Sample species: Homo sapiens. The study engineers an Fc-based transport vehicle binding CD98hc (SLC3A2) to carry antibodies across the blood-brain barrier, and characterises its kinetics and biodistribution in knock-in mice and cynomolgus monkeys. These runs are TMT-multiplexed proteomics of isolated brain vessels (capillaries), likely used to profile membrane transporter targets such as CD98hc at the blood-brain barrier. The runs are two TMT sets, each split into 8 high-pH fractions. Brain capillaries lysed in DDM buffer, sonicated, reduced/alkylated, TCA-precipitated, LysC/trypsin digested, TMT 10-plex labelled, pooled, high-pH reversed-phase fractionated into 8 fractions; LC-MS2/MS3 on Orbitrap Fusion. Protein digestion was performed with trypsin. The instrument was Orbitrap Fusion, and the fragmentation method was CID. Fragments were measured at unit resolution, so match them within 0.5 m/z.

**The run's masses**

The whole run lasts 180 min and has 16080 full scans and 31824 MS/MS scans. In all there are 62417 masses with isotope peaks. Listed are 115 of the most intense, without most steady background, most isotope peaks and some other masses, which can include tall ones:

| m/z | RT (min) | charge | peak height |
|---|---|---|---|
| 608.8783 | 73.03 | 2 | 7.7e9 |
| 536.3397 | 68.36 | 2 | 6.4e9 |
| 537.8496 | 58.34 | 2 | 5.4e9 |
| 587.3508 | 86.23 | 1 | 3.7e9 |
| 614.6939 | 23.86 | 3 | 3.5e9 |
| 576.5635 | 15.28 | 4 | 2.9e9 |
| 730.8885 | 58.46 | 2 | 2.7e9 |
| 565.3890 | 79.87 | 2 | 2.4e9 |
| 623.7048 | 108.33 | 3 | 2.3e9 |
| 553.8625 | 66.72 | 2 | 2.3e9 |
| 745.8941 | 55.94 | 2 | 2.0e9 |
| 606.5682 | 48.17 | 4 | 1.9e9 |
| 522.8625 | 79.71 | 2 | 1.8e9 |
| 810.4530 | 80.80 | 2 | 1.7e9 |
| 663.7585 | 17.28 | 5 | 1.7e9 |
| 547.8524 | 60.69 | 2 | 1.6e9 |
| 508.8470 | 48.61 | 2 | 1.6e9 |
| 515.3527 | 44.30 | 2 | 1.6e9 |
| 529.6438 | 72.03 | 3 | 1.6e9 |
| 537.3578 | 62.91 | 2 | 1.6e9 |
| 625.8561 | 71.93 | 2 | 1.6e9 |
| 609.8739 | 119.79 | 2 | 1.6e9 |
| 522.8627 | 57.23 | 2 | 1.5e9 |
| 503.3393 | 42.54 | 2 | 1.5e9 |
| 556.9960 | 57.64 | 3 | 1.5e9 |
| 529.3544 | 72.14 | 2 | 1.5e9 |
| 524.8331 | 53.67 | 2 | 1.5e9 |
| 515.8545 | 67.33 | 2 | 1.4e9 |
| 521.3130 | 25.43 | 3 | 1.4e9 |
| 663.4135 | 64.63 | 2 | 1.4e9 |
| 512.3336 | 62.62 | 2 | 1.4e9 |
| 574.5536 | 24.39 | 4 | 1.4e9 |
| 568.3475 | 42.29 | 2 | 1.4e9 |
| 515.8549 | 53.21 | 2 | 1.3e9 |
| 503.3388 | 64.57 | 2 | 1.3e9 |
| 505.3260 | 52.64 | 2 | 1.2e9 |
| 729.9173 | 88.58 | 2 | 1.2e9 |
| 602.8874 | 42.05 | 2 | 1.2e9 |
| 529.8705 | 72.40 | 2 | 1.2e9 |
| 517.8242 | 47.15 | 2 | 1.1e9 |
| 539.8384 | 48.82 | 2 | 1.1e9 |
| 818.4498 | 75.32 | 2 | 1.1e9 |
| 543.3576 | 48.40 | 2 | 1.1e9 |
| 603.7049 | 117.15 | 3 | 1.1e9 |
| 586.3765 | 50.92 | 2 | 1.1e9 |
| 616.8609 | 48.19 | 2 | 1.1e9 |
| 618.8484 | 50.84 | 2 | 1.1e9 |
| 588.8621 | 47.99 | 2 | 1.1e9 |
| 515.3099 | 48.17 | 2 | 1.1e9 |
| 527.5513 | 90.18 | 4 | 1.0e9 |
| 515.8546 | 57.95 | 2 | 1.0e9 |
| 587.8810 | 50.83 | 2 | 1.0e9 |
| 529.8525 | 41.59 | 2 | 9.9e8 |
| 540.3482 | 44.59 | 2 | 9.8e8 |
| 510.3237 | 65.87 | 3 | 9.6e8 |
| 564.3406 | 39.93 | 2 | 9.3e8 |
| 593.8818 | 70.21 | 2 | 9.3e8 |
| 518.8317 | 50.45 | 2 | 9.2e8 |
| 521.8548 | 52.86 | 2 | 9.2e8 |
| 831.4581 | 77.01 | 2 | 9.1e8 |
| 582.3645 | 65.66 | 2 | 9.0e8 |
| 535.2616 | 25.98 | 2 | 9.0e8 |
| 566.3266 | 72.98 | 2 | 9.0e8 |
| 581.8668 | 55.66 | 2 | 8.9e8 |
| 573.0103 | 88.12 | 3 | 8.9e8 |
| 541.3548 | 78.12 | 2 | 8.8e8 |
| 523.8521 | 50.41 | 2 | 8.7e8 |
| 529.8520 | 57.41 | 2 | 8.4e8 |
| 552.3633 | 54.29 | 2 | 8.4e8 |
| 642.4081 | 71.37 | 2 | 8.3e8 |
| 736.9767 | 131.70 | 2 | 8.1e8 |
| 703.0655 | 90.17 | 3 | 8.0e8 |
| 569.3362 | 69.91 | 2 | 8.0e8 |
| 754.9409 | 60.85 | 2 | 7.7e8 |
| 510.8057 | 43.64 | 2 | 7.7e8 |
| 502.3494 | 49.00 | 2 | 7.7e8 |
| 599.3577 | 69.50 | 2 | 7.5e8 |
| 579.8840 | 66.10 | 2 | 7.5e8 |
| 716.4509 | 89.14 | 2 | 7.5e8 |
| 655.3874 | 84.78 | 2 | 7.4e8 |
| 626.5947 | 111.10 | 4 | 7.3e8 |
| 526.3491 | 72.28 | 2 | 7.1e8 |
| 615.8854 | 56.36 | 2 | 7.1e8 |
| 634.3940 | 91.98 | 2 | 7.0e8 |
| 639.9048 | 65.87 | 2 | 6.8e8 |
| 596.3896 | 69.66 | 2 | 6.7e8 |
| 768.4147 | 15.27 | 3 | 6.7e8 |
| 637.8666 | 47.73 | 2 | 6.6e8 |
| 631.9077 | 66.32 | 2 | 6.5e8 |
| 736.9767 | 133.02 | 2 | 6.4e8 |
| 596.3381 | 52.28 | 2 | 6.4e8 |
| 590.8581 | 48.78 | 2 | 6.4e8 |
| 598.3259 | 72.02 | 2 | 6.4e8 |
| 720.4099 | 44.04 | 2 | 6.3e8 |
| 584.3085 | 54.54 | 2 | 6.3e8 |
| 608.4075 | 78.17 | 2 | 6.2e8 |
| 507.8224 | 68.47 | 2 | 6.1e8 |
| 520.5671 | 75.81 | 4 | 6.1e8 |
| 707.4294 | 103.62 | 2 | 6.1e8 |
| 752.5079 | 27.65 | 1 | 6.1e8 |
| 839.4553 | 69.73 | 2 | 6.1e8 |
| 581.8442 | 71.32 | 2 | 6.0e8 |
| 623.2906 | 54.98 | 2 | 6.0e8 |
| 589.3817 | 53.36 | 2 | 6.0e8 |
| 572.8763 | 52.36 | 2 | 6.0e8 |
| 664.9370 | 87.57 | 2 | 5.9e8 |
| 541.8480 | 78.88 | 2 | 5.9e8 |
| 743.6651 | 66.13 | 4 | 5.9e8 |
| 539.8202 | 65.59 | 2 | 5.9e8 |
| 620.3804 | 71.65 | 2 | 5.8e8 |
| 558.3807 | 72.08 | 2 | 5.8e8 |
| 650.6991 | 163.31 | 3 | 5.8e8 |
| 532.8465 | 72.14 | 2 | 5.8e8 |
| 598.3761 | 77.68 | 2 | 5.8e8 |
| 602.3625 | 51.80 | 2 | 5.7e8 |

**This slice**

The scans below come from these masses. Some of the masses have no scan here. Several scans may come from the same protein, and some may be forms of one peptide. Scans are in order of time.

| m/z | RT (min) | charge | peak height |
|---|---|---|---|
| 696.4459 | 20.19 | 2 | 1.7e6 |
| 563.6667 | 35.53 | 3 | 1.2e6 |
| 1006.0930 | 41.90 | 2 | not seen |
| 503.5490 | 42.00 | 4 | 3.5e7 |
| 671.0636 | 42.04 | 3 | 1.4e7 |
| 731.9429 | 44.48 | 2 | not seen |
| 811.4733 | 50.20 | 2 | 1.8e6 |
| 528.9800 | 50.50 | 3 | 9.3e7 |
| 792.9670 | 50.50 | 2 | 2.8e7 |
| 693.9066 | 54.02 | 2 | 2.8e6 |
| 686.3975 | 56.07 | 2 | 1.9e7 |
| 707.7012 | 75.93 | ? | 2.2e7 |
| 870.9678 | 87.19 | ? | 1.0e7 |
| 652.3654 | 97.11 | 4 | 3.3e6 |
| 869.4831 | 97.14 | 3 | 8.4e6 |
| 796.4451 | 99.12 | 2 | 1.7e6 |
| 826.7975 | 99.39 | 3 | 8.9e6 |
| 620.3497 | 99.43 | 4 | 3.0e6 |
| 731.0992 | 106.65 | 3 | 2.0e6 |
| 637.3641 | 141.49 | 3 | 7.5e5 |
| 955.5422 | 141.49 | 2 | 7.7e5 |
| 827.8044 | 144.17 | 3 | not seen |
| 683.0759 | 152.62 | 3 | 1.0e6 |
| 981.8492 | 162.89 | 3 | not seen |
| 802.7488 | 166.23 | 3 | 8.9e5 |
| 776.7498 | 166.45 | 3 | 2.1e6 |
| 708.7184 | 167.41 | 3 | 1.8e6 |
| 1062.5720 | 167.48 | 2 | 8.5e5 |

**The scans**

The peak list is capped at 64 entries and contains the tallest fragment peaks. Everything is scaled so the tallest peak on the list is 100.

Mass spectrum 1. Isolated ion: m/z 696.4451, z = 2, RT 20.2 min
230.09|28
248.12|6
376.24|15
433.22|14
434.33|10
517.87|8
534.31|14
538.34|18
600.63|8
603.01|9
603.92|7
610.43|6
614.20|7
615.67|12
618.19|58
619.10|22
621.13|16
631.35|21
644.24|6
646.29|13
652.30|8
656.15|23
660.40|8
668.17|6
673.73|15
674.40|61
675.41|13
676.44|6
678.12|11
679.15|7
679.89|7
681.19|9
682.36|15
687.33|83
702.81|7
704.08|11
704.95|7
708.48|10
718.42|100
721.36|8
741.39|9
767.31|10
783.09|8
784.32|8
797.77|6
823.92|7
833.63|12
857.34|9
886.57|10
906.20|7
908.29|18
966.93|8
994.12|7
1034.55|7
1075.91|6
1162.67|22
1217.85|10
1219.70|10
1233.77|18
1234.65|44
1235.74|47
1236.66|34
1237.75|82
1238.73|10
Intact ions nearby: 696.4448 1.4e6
Peak labels:
376.24  y1 +K[TMT6plex]
433.22  y2 +G
534.31  y3 +T
718.42  y5 +PS
538.34  y6^2 +K[TMT6plex]
674.40  b2 +[TMT6plex]-SK[TMT6plex]
646.29  a2
687.33  precursor-H2O^2
675.41  b2 isotope
Leading candidate: [TMT6plex]-SK[TMT6plex]PSTGK[TMT6plex]
Conf.: almost certain

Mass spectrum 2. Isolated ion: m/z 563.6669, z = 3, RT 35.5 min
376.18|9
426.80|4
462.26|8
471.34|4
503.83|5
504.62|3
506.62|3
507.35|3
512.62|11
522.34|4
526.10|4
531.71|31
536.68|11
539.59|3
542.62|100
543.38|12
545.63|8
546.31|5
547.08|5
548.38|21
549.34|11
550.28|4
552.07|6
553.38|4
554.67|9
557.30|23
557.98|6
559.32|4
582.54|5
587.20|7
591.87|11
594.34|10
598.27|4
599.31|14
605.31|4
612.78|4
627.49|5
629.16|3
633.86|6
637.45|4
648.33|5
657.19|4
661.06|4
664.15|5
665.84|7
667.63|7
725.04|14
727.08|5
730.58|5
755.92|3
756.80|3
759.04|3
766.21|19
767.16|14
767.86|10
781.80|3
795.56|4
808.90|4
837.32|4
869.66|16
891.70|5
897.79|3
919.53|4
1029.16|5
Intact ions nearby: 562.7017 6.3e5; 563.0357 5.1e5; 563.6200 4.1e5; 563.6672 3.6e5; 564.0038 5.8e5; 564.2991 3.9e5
Peak labels:
376.18  y1 +K[TMT6plex]
507.35  y2 +M
594.34  y3 +S
766.21  y5 +TA
837.32  y6 +A
531.71  y8^2 +PQ
627.49  b3 +[TMT6plex]-RQI
462.26  b6^2 +PQA
512.62  b7^2 +T
548.38  b8^2 +A
591.87  b9^2 +S
599.31  a3
Leading candidate: [TMT6plex]-RQIPQATASMK[TMT6plex]
Conf.: almost certain

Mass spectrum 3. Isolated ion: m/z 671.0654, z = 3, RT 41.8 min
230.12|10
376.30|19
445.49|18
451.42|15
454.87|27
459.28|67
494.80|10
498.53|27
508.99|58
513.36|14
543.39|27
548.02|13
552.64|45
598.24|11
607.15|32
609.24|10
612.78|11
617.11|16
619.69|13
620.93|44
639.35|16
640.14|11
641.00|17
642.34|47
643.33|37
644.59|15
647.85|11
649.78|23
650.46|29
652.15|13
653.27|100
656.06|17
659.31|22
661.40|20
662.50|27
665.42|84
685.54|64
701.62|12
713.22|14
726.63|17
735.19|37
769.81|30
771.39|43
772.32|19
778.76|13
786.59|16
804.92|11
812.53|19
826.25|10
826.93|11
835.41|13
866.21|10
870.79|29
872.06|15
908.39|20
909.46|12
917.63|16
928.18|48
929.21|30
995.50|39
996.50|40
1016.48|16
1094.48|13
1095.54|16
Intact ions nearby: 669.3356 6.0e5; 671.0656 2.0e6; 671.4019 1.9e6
Peak labels:
543.39  y5
642.34  y6 +V
771.39  y7 +E
908.39  y8 +H
454.87  y8^2
995.50  y9 +S
498.53  y9^2
1094.48  y10 +V
548.02  y10^2
917.63  b6
459.28  b6^2
1016.48  b7 +V
508.99  b7^2
552.64  b8^2 +S
620.93  b9^2 +H
685.54  b10^2 +E
735.19  b11^2 +V
778.76  b12^2 +S
835.41  b13^2 +I
870.79  b14^2 +A
650.46  b4-NH3
665.42  precursor-H2O^3
772.32  y7 isotope
909.46  y8 isotope
Leading candidate: [TMT6plex]-ARPILHVSHEVSIAPR
Conf.: almost certain

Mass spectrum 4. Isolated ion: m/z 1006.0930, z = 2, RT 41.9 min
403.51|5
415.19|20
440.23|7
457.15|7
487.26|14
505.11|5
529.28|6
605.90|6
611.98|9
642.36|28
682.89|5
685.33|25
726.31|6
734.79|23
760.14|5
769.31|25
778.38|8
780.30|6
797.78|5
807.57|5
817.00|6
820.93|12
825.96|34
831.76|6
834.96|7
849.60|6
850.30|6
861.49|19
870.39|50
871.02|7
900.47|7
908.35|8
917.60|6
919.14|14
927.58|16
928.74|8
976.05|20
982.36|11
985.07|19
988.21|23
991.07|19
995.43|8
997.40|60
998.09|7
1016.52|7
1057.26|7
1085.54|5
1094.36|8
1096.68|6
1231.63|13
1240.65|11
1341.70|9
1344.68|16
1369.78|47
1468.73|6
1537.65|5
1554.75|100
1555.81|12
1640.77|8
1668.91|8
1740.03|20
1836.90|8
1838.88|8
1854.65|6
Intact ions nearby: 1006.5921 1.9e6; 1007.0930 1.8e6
Same neutral mass as scan 3, at another charge and at about the same time. Recurring here: scan 3's b6, b7, b10^2, b13^2, b14^2, y6, y8 and y9.
Peak labels:
642.36  y6
908.35  y8 +HE
995.43  y9 +S
1231.63  y11 +HV
1344.68  y12 +L
1554.75  y14 +PI
457.15  b2 +[TMT6plex]-AR
917.60  b6
1016.52  b7 +V
1240.65  b9 +SH
1369.78  b10 +E
685.33  b10^2
1468.73  b11 +V
1668.91  b13 +SI
834.96  b13^2
1740.03  b14 +A
870.39  b14^2
1836.90  b15 +P
919.14  b15^2
440.23  b2-NH3
900.47  b6-NH3
1085.54  b8-H2O
611.98  b9-H2O^2
825.96  b13-H2O^2
861.49  b14-H2O^2
778.38  b12^2 or y14^2
997.40  precursor-H2O^2
Leading candidate: [TMT6plex]-ARPILHVSHEVSIAPR
Conf.: almost certain

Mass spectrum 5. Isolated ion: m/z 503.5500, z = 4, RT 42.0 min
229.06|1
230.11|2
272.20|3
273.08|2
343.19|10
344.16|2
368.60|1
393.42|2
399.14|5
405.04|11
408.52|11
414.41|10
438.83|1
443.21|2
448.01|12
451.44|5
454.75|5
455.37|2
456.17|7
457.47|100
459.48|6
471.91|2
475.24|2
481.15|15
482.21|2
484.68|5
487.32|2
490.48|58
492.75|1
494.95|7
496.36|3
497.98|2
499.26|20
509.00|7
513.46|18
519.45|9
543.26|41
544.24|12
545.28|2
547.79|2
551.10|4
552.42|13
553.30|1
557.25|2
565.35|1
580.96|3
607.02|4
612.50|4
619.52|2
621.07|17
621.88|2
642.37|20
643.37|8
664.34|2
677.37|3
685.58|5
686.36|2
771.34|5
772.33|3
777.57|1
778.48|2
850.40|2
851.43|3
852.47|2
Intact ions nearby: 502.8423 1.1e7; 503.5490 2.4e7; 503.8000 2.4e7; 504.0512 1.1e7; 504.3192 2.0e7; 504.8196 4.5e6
The same neutral mass as scan 3, in a different charge state and at about the same time. The peaks in common include that scan's b8^2, b9^2, b10^2, y5, y6, y7, y8^2 and y10^2.
Peak labels:
343.19  y3 +APR
456.17  y4 +I
543.26  y5 +S
642.37  y6 +V
771.34  y7 +E
454.75  y8^2 +H
547.79  y10^2 +VS
552.42  b8^2
621.07  b9^2 +H
414.41  b9^3
685.58  b10^2 +E
490.48  b11^3 +V
457.47  b10^3 or b2
499.26  precursor-H2O^4
544.24  y5 isotope
643.37  y6 isotope
772.33  y7 isotope
Leading candidate: [TMT6plex]-ARPILHVSHEVSIAPR
Conf.: almost certain

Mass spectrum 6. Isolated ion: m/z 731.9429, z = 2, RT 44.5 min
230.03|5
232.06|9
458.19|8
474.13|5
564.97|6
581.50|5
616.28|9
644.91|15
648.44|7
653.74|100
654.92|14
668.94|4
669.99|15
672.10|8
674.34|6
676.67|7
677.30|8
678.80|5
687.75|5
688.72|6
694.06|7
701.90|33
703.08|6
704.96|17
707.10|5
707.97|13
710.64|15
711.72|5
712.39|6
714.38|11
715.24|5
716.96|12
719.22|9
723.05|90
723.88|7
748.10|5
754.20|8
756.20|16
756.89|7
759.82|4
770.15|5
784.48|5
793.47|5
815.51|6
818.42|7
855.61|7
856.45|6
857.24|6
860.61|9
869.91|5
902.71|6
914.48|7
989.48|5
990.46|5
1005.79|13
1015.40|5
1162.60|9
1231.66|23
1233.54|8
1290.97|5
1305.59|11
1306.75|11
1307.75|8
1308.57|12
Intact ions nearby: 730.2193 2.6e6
Peak labels:
232.06  y2 +GR
458.19  y4 +PE
815.51  y5 +K[TMT6plex]
914.48  y6 +V
1162.60  y8 +FT
648.44  b4
1005.79  b5 +K[TMT6plex]
1231.66  b7 +PE
616.28  b7^2
644.91  b8^2 +G
723.05  precursor-H2O^2
Leading candidate: [TMT6plex]-AFTVK[TMT6plex]PEGR
Conf.: almost certain

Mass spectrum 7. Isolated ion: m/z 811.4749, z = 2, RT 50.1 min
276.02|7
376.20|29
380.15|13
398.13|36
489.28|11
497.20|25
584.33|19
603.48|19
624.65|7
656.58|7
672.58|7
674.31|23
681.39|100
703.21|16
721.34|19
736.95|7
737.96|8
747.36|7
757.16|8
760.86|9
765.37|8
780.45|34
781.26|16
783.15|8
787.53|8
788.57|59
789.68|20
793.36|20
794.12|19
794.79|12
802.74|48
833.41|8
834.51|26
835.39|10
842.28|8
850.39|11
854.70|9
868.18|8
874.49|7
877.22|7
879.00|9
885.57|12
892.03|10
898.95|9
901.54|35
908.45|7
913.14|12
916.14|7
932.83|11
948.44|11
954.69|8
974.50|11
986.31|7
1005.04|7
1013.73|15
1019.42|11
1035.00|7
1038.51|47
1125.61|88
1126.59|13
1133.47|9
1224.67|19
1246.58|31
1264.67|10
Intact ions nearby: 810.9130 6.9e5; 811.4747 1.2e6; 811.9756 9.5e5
Peak labels:
376.20  y1 +K[TMT6plex]
489.28  y2 +I
603.48  y3 +N
674.31  y4 +A
788.57  y5 +N
901.54  y6 +L
1038.51  y7 +H
1125.61  y8 +S
1224.67  y9 +V
681.39  y10^2 +H
737.96  y11^2 +I
398.13  b3 +FIH
497.20  b4 +V
584.33  b5 +S
721.34  b6 +H
834.51  b7 +L
948.44  b8 +N
1019.42  b9 +A
1133.47  b10 +N
1246.58  b11 +I
380.15  b3-H2O
802.74  precursor-H2O^2
789.68  y5 isotope
835.39  b7 isotope
1126.59  y8 isotope
Leading candidate: FIHVSHLNANIK[TMT6plex]
Conf.: almost certain

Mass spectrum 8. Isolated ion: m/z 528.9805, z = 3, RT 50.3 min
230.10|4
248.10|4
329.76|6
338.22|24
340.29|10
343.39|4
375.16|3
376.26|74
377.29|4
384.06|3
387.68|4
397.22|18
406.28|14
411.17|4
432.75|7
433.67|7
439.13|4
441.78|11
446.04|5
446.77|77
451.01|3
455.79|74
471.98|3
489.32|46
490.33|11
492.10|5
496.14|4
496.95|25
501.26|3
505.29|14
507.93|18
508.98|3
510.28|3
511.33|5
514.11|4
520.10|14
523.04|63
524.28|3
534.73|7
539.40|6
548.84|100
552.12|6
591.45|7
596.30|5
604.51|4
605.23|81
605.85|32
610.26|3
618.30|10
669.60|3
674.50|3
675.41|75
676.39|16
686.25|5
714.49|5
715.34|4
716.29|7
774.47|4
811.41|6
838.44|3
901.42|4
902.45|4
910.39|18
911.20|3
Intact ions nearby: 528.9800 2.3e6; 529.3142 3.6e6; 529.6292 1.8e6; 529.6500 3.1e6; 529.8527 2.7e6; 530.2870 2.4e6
Peak labels:
376.26  y1 +K[TMT6plex]
489.32  y2 +L
675.41  y3 +W
338.22  y3^2
774.47  y4 +V
510.28  y7^2 +SGT
811.41  b6
406.28  b6^2
910.39  b7 +V
455.79  b7^2
548.84  b8^2 +W
605.23  b9^2 +L
397.22  b6-H2O^2
446.77  b7-H2O^2
523.04  precursor-H2O^3
377.29  y1 isotope
490.33  y2 isotope
676.39  y3 isotope
911.20  b7 isotope
Leading candidate: [TMT6plex]-HQASGTVWLK[TMT6plex]
Conf.: almost certain

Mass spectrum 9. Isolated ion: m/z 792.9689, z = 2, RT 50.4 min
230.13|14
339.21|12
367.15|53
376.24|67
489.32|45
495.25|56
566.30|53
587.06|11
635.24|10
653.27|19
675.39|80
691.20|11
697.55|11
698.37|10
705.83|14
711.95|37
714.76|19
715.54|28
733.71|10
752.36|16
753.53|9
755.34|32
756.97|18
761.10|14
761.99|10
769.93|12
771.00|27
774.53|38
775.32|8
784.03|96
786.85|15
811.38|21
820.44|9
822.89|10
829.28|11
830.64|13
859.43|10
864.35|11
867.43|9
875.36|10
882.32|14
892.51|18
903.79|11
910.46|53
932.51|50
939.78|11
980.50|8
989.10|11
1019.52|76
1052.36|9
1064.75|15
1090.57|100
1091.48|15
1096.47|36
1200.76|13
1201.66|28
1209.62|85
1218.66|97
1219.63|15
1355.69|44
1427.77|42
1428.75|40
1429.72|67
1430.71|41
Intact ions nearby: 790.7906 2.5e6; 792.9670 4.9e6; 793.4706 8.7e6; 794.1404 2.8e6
The same neutral mass as scan 8, at another charge and at about the same time. The peaks in common include that scan's b6, b7, y1, y2, y3 and y4.
Peak labels:
376.24  y1 +K[TMT6plex]
489.32  y2 +L
675.39  y3 +W
774.53  y4 +V
932.51  y6 +GT
1019.52  y7 +S
1090.57  y8 +A
1218.66  y9 +Q
367.15  b1 +[TMT6plex]-H
495.25  b2 +Q
566.30  b3 +A
653.27  b4 +S
811.38  b6 +GT
910.46  b7 +V
1096.47  b8 +W
1209.62  b9 +L
1201.66  y9-NH3
635.24  b4-H2O
892.51  b7-H2O
339.21  a1
784.03  precursor-H2O^2
1091.48  y8 isotope
1219.63  y9 isotope
Leading candidate: [TMT6plex]-HQASGTVWLK[TMT6plex]
Conf.: almost certain

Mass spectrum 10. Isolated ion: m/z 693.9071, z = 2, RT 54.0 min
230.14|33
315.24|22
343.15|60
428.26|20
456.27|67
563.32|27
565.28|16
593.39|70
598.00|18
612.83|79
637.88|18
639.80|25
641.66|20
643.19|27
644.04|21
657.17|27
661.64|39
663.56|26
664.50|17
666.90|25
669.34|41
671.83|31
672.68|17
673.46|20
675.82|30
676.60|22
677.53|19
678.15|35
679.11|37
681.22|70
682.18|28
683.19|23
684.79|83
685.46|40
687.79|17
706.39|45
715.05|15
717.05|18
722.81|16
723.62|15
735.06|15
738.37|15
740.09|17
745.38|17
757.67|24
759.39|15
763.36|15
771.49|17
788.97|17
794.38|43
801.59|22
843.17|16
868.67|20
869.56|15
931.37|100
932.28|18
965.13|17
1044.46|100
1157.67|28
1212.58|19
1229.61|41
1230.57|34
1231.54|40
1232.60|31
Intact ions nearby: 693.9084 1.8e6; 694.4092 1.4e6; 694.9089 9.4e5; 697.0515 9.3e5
Peak labels:
681.22  y5
794.38  y6 +I
931.37  y7 +H
1044.46  y8 +L
343.15  b1 +[TMT6plex]-L
456.27  b2 +L
593.39  b3 +H
706.39  b4 +I
563.32  b7^2 +YQQ
1212.58  b8 +S
315.24  a1
428.26  a2
565.28  a3
684.79  precursor-H2O^2
682.18  y5 isotope
932.28  y7 isotope
Leading candidate: [TMT6plex]-LLHIYQQSR
Conf.: almost certain

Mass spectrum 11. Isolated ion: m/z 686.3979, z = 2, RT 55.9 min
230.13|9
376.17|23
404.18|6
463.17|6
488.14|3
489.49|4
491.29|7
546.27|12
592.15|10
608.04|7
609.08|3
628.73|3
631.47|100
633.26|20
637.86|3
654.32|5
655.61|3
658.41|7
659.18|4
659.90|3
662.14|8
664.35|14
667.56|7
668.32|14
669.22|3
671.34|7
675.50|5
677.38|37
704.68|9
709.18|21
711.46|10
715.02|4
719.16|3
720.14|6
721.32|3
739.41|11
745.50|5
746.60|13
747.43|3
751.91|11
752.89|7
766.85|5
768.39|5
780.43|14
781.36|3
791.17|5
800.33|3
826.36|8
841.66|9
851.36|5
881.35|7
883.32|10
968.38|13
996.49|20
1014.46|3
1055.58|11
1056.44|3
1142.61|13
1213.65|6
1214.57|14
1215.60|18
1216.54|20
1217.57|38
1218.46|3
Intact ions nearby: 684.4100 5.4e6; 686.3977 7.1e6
Peak labels:
546.27  y3 +GIK[TMT6plex]
633.26  y4 +S
780.43  y5 +F
881.35  y6 +T
968.38  y7 +S
1055.58  y8 +S
404.18  b2 +[TMT6plex]-SS
491.29  b3 +S
592.15  b4 +T
739.41  b5 +F
826.36  b6 +S
883.32  b7 +G
996.49  b8 +I
463.17  a3
376.17  y1 or a2
677.38  precursor-H2O^2
781.36  y5 isotope
1056.44  y8 isotope
Leading candidate: [TMT6plex]-SSSTFSGIK[TMT6plex]
Conf.: almost certain

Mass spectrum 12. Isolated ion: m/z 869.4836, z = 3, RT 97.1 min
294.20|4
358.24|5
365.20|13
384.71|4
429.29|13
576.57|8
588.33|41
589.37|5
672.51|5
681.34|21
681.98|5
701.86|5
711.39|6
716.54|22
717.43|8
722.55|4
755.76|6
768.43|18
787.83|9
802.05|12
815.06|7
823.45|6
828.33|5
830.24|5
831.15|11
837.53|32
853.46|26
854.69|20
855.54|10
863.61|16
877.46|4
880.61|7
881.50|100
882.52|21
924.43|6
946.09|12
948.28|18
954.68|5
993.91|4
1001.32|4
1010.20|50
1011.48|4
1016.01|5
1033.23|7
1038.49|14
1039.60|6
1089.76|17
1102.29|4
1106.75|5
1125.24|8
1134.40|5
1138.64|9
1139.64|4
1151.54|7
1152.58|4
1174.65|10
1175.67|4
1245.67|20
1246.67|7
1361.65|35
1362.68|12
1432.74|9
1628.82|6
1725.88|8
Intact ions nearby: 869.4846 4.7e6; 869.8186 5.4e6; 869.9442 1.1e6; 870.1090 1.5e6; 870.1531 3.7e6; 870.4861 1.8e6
Peak labels:
588.33  y5
853.46  y7 +HQ
924.43  y8 +A
1038.49  y9 +N
1151.54  y10 +L
576.57  y10^2
1361.65  y12 +PI
681.34  y12^2
1432.74  y13 +A
1628.82  y15 +PV
815.06  y15^2
1725.88  y16 +P
1089.76  y21^2
1125.24  y22^2 +A
358.24  b1 +[TMT6plex]-Q
429.29  b2 +A
711.39  b5 +PGQ
768.43  b6 +G
881.50  b7 +L
1174.65  b10 +PPV
1245.67  b11 +A
877.46  b16^2
946.09  b17^2 +H
1010.20  b18^2 +Q
1102.29  b20^2 +PS
589.37  y5 isotope
882.52  b7 isotope
1039.60  y9 isotope
1175.67  b10 isotope
1362.68  y12 isotope
Leading candidate: [TMT6plex]-QAPGQGLPPVAPILNAHQPSTQR
Conf.: almost certain

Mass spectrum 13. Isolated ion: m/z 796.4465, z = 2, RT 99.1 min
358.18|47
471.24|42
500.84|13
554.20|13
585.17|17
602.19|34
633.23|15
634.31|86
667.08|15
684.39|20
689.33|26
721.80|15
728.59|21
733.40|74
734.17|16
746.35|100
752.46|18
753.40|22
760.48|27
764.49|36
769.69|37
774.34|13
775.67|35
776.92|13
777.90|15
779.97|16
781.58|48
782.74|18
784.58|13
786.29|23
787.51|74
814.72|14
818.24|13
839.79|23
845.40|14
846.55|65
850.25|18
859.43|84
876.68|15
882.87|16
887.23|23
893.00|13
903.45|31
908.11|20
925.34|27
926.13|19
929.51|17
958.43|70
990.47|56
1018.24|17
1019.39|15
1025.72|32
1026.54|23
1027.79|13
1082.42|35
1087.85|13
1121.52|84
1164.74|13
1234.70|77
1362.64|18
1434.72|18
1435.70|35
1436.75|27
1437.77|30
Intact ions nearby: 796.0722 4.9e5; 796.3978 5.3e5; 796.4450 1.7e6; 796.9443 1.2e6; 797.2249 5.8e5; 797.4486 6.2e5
Peak labels:
602.19  y5
689.33  y6 +S
746.35  y7 +G
859.43  y8 +L
958.43  y9 +V
1121.52  y10 +Y
1234.70  y11 +L
358.18  b1 +[TMT6plex]-Q
471.24  b2 +L
634.31  b3 +Y
733.40  b4 +V
846.55  b5 +L
903.45  b6 +G
990.47  b7 +S
585.17  y5-NH3
787.51  precursor-H2O^2
Leading candidate: [TMT6plex]-QLYVLGSPAMQR
Conf.: almost certain

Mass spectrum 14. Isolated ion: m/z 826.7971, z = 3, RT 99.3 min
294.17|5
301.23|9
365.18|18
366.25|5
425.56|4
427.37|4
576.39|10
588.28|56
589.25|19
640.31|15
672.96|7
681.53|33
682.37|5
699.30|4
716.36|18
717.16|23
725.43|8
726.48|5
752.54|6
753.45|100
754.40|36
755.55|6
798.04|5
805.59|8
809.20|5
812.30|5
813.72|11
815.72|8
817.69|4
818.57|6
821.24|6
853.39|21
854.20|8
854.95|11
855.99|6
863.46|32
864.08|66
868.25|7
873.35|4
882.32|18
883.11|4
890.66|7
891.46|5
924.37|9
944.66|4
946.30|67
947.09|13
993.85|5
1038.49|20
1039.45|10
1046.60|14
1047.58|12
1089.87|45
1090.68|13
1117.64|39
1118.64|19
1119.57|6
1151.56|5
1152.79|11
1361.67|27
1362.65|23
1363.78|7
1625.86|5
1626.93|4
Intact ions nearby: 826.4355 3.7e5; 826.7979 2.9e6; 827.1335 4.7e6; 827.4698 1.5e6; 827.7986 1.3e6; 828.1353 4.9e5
Compared with scan 12, this peptide measures about 128.06 Da lighter. Shared peaks include scan 12's y5, y7, y8, y9, y10, y12, y12^2 and y21^2. Moved by the same mass: scan 12's b2 to 301.23 (b1 here), b6 to 640.31 (b5 here), b7 to 753.45 (b6 here), b10 to 1046.60 (b9 here), b11 to 1117.64 (b10 here).
Peak labels:
588.28  y5
716.36  y6 +Q
853.39  y7 +H
924.37  y8 +A
1038.49  y9 +N
1151.56  y10 +L
1361.67  y12 +PI
681.53  y12^2
717.16  y13^2 +A
863.46  y16^2 +PPV
1089.87  y21^2
301.23  b1 +[TMT6plex]-A
640.31  b5
753.45  b6 +L
1046.60  b9 +PPV
1117.64  b10 +A
1625.86  b15
813.72  b15^2
882.32  b16^2 +H
946.30  b17^2 +Q
1152.79  b21^2
699.30  y6-NH3
725.43  a6
576.39  y10^2 or y16^3
854.95  y16-NH3^2 or y16-H2O^2
589.25  y5 isotope
754.40  b6 isotope
854.20  y7 isotope
1039.45  y9 isotope
1047.58  b9 isotope
1118.64  b10 isotope
1362.65  y12 isotope
1626.93  b15 isotope
Leading candidate: [TMT6plex]-APGQGLPPVAPILNAHQPSTQR
Conf.: almost certain

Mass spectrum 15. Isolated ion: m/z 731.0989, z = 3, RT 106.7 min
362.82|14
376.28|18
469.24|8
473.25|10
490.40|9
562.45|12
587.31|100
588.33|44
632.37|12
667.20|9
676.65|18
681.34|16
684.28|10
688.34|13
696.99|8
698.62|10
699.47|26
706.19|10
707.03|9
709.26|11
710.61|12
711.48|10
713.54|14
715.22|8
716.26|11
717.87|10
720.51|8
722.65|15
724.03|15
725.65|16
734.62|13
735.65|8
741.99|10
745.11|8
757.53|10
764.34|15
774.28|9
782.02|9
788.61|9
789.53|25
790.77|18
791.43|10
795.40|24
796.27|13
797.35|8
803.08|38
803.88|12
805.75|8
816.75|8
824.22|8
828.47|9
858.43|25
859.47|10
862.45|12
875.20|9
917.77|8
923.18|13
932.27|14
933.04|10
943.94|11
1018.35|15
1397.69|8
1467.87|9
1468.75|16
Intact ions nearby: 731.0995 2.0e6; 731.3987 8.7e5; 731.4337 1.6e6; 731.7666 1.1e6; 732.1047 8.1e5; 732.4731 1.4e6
Peak labels:
376.28  y1 +K[TMT6plex]
490.40  y2 +N
587.31  y3 +P
362.82  y4^2 +H
795.40  y5 +A
562.45  y8^2 +SIQ
667.20  y10^2 +PL
717.87  y11^2 +T
932.27  y15^2
757.53  b5
858.43  b6 +T
1467.87  b12
734.62  b12^2
803.08  b13^2 +H
473.25  y2-NH3
588.33  y3 isotope
796.27  y5 isotope
859.47  b6 isotope
Leading candidate: [TMT6plex]-VLSVETPLSIQAHPNK[TMT6plex]
Conf.: almost certain

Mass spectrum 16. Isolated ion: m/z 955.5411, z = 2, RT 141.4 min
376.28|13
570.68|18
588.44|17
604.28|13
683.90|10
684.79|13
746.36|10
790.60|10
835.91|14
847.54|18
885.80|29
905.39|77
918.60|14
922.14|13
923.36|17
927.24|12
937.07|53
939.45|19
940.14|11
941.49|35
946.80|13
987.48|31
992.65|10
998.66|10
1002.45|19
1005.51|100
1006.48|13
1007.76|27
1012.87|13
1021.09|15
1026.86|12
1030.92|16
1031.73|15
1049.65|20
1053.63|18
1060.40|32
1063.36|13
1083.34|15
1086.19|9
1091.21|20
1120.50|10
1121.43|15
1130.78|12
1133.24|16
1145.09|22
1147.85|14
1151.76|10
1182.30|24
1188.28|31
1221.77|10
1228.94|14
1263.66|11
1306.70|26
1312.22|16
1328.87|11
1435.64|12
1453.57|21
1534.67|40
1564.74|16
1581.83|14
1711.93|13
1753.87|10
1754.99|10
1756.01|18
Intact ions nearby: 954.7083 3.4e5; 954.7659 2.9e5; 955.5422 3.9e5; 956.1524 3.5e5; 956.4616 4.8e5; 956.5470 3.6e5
Peak labels:
376.28  y1 +K[TMT6plex]
588.44  y3 +LV
746.36  y5 +GT
847.54  y6 +T
918.60  y7 +A
1005.51  y8 +S
1120.50  y9 +D
1306.70  y10 +W
1453.57  y11 +F
1581.83  y12 +Q
604.28  b3 +[TMT6plex]-VQF
790.60  b4 +W
905.39  b5 +D
1063.36  b7 +SA
1435.64  b11
1534.67  b12 +V
1564.74  y12-NH3
946.80  precursor-H2O^2
1006.48  y8 isotope
Leading candidate: [TMT6plex]-VQFWDSATGTLVK[TMT6plex]
Conf.: almost certain

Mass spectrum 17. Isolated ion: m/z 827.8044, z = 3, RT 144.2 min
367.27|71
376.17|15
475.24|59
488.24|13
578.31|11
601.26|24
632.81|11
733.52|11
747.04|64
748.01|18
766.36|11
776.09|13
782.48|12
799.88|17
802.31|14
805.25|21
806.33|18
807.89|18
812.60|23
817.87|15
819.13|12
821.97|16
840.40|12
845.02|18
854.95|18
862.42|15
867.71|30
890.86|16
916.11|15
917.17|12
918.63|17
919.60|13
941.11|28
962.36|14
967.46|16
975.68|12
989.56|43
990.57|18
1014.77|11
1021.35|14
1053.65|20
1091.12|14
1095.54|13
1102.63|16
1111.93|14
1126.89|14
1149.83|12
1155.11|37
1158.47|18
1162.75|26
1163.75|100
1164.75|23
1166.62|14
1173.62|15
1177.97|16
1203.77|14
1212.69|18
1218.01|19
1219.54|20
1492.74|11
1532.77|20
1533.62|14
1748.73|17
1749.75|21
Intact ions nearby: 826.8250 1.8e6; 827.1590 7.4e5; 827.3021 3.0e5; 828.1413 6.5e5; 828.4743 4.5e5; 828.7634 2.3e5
Peak labels:
376.17  y1 +K[TMT6plex]
733.52  y2 +K[TMT6plex]
367.27  y2^2
475.24  y4^2 +TD
632.81  y7^2 +LSD
1492.74  y9 +PM
747.04  y9^2
782.48  y10^2 +A
867.71  y12^2 +GL
941.11  y13^2 +F
488.24  b3 +[TMT6plex]-GNS
601.26  b4 +I
805.25  b6 +FG
918.63  b7 +L
989.56  b8 +A
1532.77  b13
817.87  b14^2 +T
1748.73  b15 +D
1053.65  b16^2 +K[TMT6plex]
821.97  precursor-H2O^3
919.60  b7 isotope
990.57  b8 isotope
1533.62  b13 isotope
1749.75  b15 isotope
Leading candidate: [TMT6plex]-GNSIFGLAPMLSDTDK[TMT6plex]K[TMT6plex]
Conf.: almost certain

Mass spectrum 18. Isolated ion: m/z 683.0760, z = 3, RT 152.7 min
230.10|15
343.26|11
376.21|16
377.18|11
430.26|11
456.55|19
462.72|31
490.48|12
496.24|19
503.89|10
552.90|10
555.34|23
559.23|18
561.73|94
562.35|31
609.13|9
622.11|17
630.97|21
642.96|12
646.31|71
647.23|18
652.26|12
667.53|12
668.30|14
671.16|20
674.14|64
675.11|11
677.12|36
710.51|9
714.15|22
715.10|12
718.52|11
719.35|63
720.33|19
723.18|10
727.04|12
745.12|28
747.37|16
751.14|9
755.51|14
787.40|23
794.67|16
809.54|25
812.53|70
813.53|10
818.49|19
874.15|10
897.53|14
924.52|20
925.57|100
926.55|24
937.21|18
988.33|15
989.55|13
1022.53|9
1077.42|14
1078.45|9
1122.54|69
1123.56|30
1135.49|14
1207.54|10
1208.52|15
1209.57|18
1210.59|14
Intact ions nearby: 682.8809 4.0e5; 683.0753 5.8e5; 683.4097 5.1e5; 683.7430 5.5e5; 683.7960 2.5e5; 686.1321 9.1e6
Peak labels:
430.26  y4
559.23  y5 +E
674.14  y6 +D
787.40  y7 +L
924.52  y8 +H
462.72  y8^2
1122.54  y10 +PT
561.73  y10^2
747.37  y14^2
343.26  b1 +[TMT6plex]-L
555.34  b3 +LV
755.51  b5 +IS
812.53  b6 +G
925.57  b7 +I
630.97  b10^2 +PTH
745.12  b12^2 +LD
809.54  b13^2 +E
937.21  b16^2 +GVV
677.12  precursor-H2O^3
675.11  y6 isotope
813.53  b6 isotope
926.55  b7 isotope
1123.56  y10 isotope
Leading candidate: [TMT6plex]-LLVISGIPTHLDEGVVR
Conf.: almost certain

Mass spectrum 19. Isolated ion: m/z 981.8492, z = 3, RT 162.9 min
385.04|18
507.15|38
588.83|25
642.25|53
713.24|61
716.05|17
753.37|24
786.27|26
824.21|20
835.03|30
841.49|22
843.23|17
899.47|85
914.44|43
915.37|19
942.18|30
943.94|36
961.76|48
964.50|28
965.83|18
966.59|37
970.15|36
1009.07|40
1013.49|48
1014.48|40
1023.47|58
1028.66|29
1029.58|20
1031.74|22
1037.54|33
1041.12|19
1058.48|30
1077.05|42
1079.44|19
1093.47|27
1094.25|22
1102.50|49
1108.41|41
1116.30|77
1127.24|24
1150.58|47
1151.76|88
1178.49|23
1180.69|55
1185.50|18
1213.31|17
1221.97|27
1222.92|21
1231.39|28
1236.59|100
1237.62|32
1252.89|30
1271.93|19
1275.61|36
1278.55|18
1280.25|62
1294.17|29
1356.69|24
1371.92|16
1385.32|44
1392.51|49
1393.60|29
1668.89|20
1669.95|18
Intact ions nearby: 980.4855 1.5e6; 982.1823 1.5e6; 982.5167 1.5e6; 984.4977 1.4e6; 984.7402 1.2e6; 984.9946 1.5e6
Peak labels:
642.25  y6
713.24  y7 +A
899.47  y8 +W
1093.47  y10 +GH
1150.58  y11 +G
1278.55  y12 +Q
1392.51  y13 +N
753.37  y14^2 +L
1668.89  y15 +Y
835.03  y15^2
965.83  y17^2 +YV
1079.44  y20^2 +GAV
1108.41  y21^2 +G
786.27  b5
914.44  b7 +GA
1013.49  b8 +V
588.83  b9^2 +Y
1275.61  b10 +V
1023.47  b17^2
1116.30  b18^2 +W
1151.76  b19^2 +A
1236.59  b21^2 +GI
1280.25  b22^2 +S
1385.32  b24^2 +PL
915.37  b7 isotope
1393.60  y13 isotope
1669.95  y15 isotope
Leading candidate: [TMT6plex]-QEELGGAVYVYLNQGGHWAGISPLR
Conf.: almost certain

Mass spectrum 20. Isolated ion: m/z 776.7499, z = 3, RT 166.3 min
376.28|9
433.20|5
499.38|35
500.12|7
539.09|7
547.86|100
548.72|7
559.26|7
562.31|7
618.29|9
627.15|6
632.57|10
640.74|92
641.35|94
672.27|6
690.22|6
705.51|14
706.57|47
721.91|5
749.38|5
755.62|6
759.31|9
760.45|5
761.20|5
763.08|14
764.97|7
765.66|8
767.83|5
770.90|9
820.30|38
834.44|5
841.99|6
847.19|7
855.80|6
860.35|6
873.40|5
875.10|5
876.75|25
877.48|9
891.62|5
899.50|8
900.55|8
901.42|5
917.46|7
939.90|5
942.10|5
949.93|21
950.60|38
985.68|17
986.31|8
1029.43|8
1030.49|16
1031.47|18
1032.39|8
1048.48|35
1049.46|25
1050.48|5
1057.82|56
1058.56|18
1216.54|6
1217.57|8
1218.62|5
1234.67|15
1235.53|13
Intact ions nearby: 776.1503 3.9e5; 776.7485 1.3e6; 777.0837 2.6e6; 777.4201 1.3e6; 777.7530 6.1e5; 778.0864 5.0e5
Peak labels:
376.28  y1 +K[TMT6plex]
433.20  y2 +G
618.29  y4 +AN
860.35  y6 +EI
499.38  y7^2 +H
547.86  y8^2 +P
641.35  y9^2 +W
706.57  y10^2 +M
763.08  y11^2 +I
820.30  y12^2 +N
876.75  y13^2 +L
949.93  y14^2 +F
985.68  y15^2 +A
1057.82  y17^2 +GS
705.51  y17^3
690.22  b7
917.46  b9 +NI
1048.48  b10 +M
1234.67  b11 +W
891.62  b16^2
559.26  b6-H2O
672.27  b7-H2O
899.50  b9-H2O
1030.49  b10-H2O
1031.47  b10-NH3
1217.57  b11-NH3
770.90  precursor-H2O^3
1032.39  b10-NH3 isotope
1049.46  b10 isotope
1218.62  b11-NH3 isotope
1235.53  b11 isotope
Leading candidate: TLGSAFLNIMWPHEIANGK[TMT6plex]
Conf.: almost certain

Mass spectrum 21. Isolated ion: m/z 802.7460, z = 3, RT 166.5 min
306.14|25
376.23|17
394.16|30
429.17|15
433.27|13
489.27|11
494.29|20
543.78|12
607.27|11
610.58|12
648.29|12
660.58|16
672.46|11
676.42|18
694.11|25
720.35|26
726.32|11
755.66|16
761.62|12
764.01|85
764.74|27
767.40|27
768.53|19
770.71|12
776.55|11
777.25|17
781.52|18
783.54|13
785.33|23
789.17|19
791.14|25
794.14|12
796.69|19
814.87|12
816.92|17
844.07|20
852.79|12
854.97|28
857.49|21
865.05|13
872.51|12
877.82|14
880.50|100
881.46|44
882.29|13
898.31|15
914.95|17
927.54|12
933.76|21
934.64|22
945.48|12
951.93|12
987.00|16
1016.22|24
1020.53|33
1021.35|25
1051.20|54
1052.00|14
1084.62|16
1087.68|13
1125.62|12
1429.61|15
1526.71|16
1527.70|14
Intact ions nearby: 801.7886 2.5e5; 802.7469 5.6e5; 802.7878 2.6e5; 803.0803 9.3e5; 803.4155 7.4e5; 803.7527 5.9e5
Peak labels:
306.14  y2 +MR
720.35  y5 +WVE
857.49  y6 +H
429.17  y6^2
1020.53  y7 +Y
1429.61  y11
1526.71  y12 +P
764.01  y12^2
494.29  b2 +[TMT6plex]-TY
607.27  b3 +I
767.40  b4 +C[Carbamidomethyl]
880.50  b5 +L
694.11  b10^2
844.07  b12^2 +YH
987.00  b14^2 +WV
1051.20  b15^2 +E
881.46  b5 isotope
1021.35  y7 isotope
1527.70  y12 isotope
Leading candidate: [TMT6plex]-TYIC[Carbamidomethyl]LPPAQLYHWVEMR
Conf.: almost certain

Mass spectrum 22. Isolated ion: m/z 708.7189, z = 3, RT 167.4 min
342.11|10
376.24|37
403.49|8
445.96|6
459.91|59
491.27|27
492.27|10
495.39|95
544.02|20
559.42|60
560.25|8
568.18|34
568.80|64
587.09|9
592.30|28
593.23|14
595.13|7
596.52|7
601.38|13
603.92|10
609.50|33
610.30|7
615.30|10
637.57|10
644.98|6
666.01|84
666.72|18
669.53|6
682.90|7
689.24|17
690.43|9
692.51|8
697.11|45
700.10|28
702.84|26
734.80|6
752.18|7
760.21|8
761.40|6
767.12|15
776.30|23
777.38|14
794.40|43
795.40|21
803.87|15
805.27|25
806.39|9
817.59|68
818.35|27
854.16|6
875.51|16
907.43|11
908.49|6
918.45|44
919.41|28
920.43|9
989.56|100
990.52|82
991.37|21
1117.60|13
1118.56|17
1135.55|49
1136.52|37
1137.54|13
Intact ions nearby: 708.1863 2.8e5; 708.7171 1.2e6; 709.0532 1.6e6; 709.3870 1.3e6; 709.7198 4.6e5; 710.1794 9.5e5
Relative to scan 17, the neutral mass is about 357.26 Da lighter. Recurring here: that scan's b4, b6, b7, b8, b14^2 and y1. Moved by the same mass, divided by the ion's charge: that scan's y9 to 1135.55 (y8 here), y9^2 to 568.18 (y8^2 here), y10^2 to 603.92 (y9^2 here).
Peak labels:
376.24  y1 +K[TMT6plex]
491.27  y2 +D
592.30  y3 +T
794.40  y5 +SD
907.43  y6 +L
1135.55  y8 +PM
568.18  y8^2
603.92  y9^2 +A
601.38  b4
805.27  b6 +FG
918.45  b7 +L
989.56  b8 +A
495.39  b8^2
544.02  b9^2 +P
609.50  b10^2 +M
666.01  b11^2 +L
767.12  b13^2 +SD
817.59  b14^2 +T
1118.56  y8-NH3
689.24  y11^2 or y4-H2O
702.84  precursor-H2O^3
492.27  y2 isotope
593.23  y3 isotope
795.40  y5 isotope
806.39  b6 isotope
908.49  y6 isotope
1136.52  y8 isotope
Leading candidate: [TMT6plex]-GNSIFGLAPMLSDTDK[TMT6plex]
Conf.: almost certain

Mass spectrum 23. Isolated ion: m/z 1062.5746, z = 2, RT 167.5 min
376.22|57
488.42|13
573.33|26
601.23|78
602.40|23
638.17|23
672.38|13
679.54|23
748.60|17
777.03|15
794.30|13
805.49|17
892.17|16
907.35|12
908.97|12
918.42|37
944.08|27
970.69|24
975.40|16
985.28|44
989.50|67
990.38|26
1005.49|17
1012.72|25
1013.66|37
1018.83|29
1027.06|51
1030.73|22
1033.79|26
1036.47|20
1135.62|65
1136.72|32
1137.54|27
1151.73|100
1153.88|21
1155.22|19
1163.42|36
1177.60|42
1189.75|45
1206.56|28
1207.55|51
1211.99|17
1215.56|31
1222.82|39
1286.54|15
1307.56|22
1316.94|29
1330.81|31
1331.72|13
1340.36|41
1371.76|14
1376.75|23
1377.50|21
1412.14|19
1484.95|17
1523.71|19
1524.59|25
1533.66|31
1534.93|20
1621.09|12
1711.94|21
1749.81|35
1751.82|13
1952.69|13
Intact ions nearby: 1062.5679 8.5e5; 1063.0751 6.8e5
Same neutral mass as scan 22, at another charge and at about the same time. Shared peaks include scan 22's b4, b6, b7, b8, y1, y5, y6 and y8.
Peak labels:
376.22  y1 +K[TMT6plex]
794.30  y5
907.35  y6 +L
1135.62  y8 +PM
1206.56  y9 +A
1376.75  y11 +GL
1523.71  y12 +F
488.42  b3 +[TMT6plex]-GNS
601.23  b4 +I
748.60  b5 +F
805.49  b6 +G
918.42  b7 +L
989.50  b8 +A
1330.81  b11 +PML
573.33  a4
602.40  b4 isotope
990.38  b8 isotope
1136.72  y8 isotope
1331.72  b11 isotope
Leading candidate: [TMT6plex]-GNSIFGLAPMLSDTDK[TMT6plex]
Conf.: almost certain

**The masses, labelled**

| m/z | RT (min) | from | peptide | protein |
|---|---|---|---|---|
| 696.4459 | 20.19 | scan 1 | [TMT6plex]-SK[TMT6plex]PSTGK[TMT6plex] | STAG2 |
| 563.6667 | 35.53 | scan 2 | [TMT6plex]-RQIPQATASMK[TMT6plex] | PHGDH |
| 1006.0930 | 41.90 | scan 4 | [TMT6plex]-ARPILHVSHEVSIAPR | ITGA7 |
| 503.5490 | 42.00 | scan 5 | [TMT6plex]-ARPILHVSHEVSIAPR | ITGA7 |
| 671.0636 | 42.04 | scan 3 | [TMT6plex]-ARPILHVSHEVSIAPR | ITGA7 |
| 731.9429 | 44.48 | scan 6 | [TMT6plex]-AFTVK[TMT6plex]PEGR | RUSF1 |
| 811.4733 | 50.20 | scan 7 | FIHVSHLNANIK[TMT6plex] | NDUFA9 |
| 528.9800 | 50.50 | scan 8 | [TMT6plex]-HQASGTVWLK[TMT6plex] | ITGA7 |
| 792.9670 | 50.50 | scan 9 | [TMT6plex]-HQASGTVWLK[TMT6plex] | ITGA7 |
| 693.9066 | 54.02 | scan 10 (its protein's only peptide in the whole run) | [TMT6plex]-LLHIYQQSR | RASGRP2 (rests on one peptide) |
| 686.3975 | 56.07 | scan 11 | [TMT6plex]-SSSTFSGIK[TMT6plex] | STAG2 |
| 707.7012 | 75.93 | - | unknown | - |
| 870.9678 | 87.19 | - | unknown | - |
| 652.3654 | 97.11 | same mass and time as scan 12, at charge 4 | [TMT6plex]-QAPGQGLPPVAPILNAHQPSTQR | ITGA7 |
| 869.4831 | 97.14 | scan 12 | [TMT6plex]-QAPGQGLPPVAPILNAHQPSTQR | ITGA7 |
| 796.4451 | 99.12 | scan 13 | [TMT6plex]-QLYVLGSPAMQR | UBA7 |
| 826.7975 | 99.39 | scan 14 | [TMT6plex]-APGQGLPPVAPILNAHQPSTQR | ITGA7 |
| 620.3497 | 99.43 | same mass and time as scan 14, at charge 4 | [TMT6plex]-APGQGLPPVAPILNAHQPSTQR | ITGA7 |
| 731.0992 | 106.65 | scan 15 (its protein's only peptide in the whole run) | [TMT6plex]-VLSVETPLSIQAHPNK[TMT6plex] | MPI (rests on one peptide) |
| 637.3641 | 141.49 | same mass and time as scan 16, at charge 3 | [TMT6plex]-VQFWDSATGTLVK[TMT6plex] | UTP4 |
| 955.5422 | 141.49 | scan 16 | [TMT6plex]-VQFWDSATGTLVK[TMT6plex] | UTP4 |
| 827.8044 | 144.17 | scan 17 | [TMT6plex]-GNSIFGLAPMLSDTDK[TMT6plex]K[TMT6plex] | ALPL |
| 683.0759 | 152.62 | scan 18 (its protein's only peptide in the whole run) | [TMT6plex]-LLVISGIPTHLDEGVVR | HECTD4 (rests on one peptide) |
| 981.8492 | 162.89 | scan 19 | [TMT6plex]-QEELGGAVYVYLNQGGHWAGISPLR | ITGA7 |
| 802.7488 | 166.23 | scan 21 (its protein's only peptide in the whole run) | [TMT6plex]-TYIC[Carbamidomethyl]LPPAQLYHWVEMR | OPA3 (rests on one peptide) |
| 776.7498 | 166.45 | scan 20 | TLGSAFLNIMWPHEIANGK[TMT6plex] | ITGA7 |
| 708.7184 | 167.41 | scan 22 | [TMT6plex]-GNSIFGLAPMLSDTDK[TMT6plex] | ALPL |
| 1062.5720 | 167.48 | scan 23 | [TMT6plex]-GNSIFGLAPMLSDTDK[TMT6plex] | ALPL |

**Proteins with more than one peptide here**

- Scans 1 and 11: 2 peptides of Cohesin subunit SA-2 (STAG2, Q8N3U4). These scans cover residues 941-949 and 1075-1081 of its 1231 residues.
- Scans 3, 4, 5, 8, 9, 12, 14, 19 and 20: 6 peptides of Integrin alpha-7 (ITGA7, Q13683). These scans cover residues 392-416, 515-530, 599-608, 649-671 and 899-917 of its 1181 residues.
- Scans 17, 22 and 23: 2 peptides of Alkaline phosphatase, tissue-nonspecific isozyme (ALPL, P05186). These scans cover residues 392-408 of its 524 residues.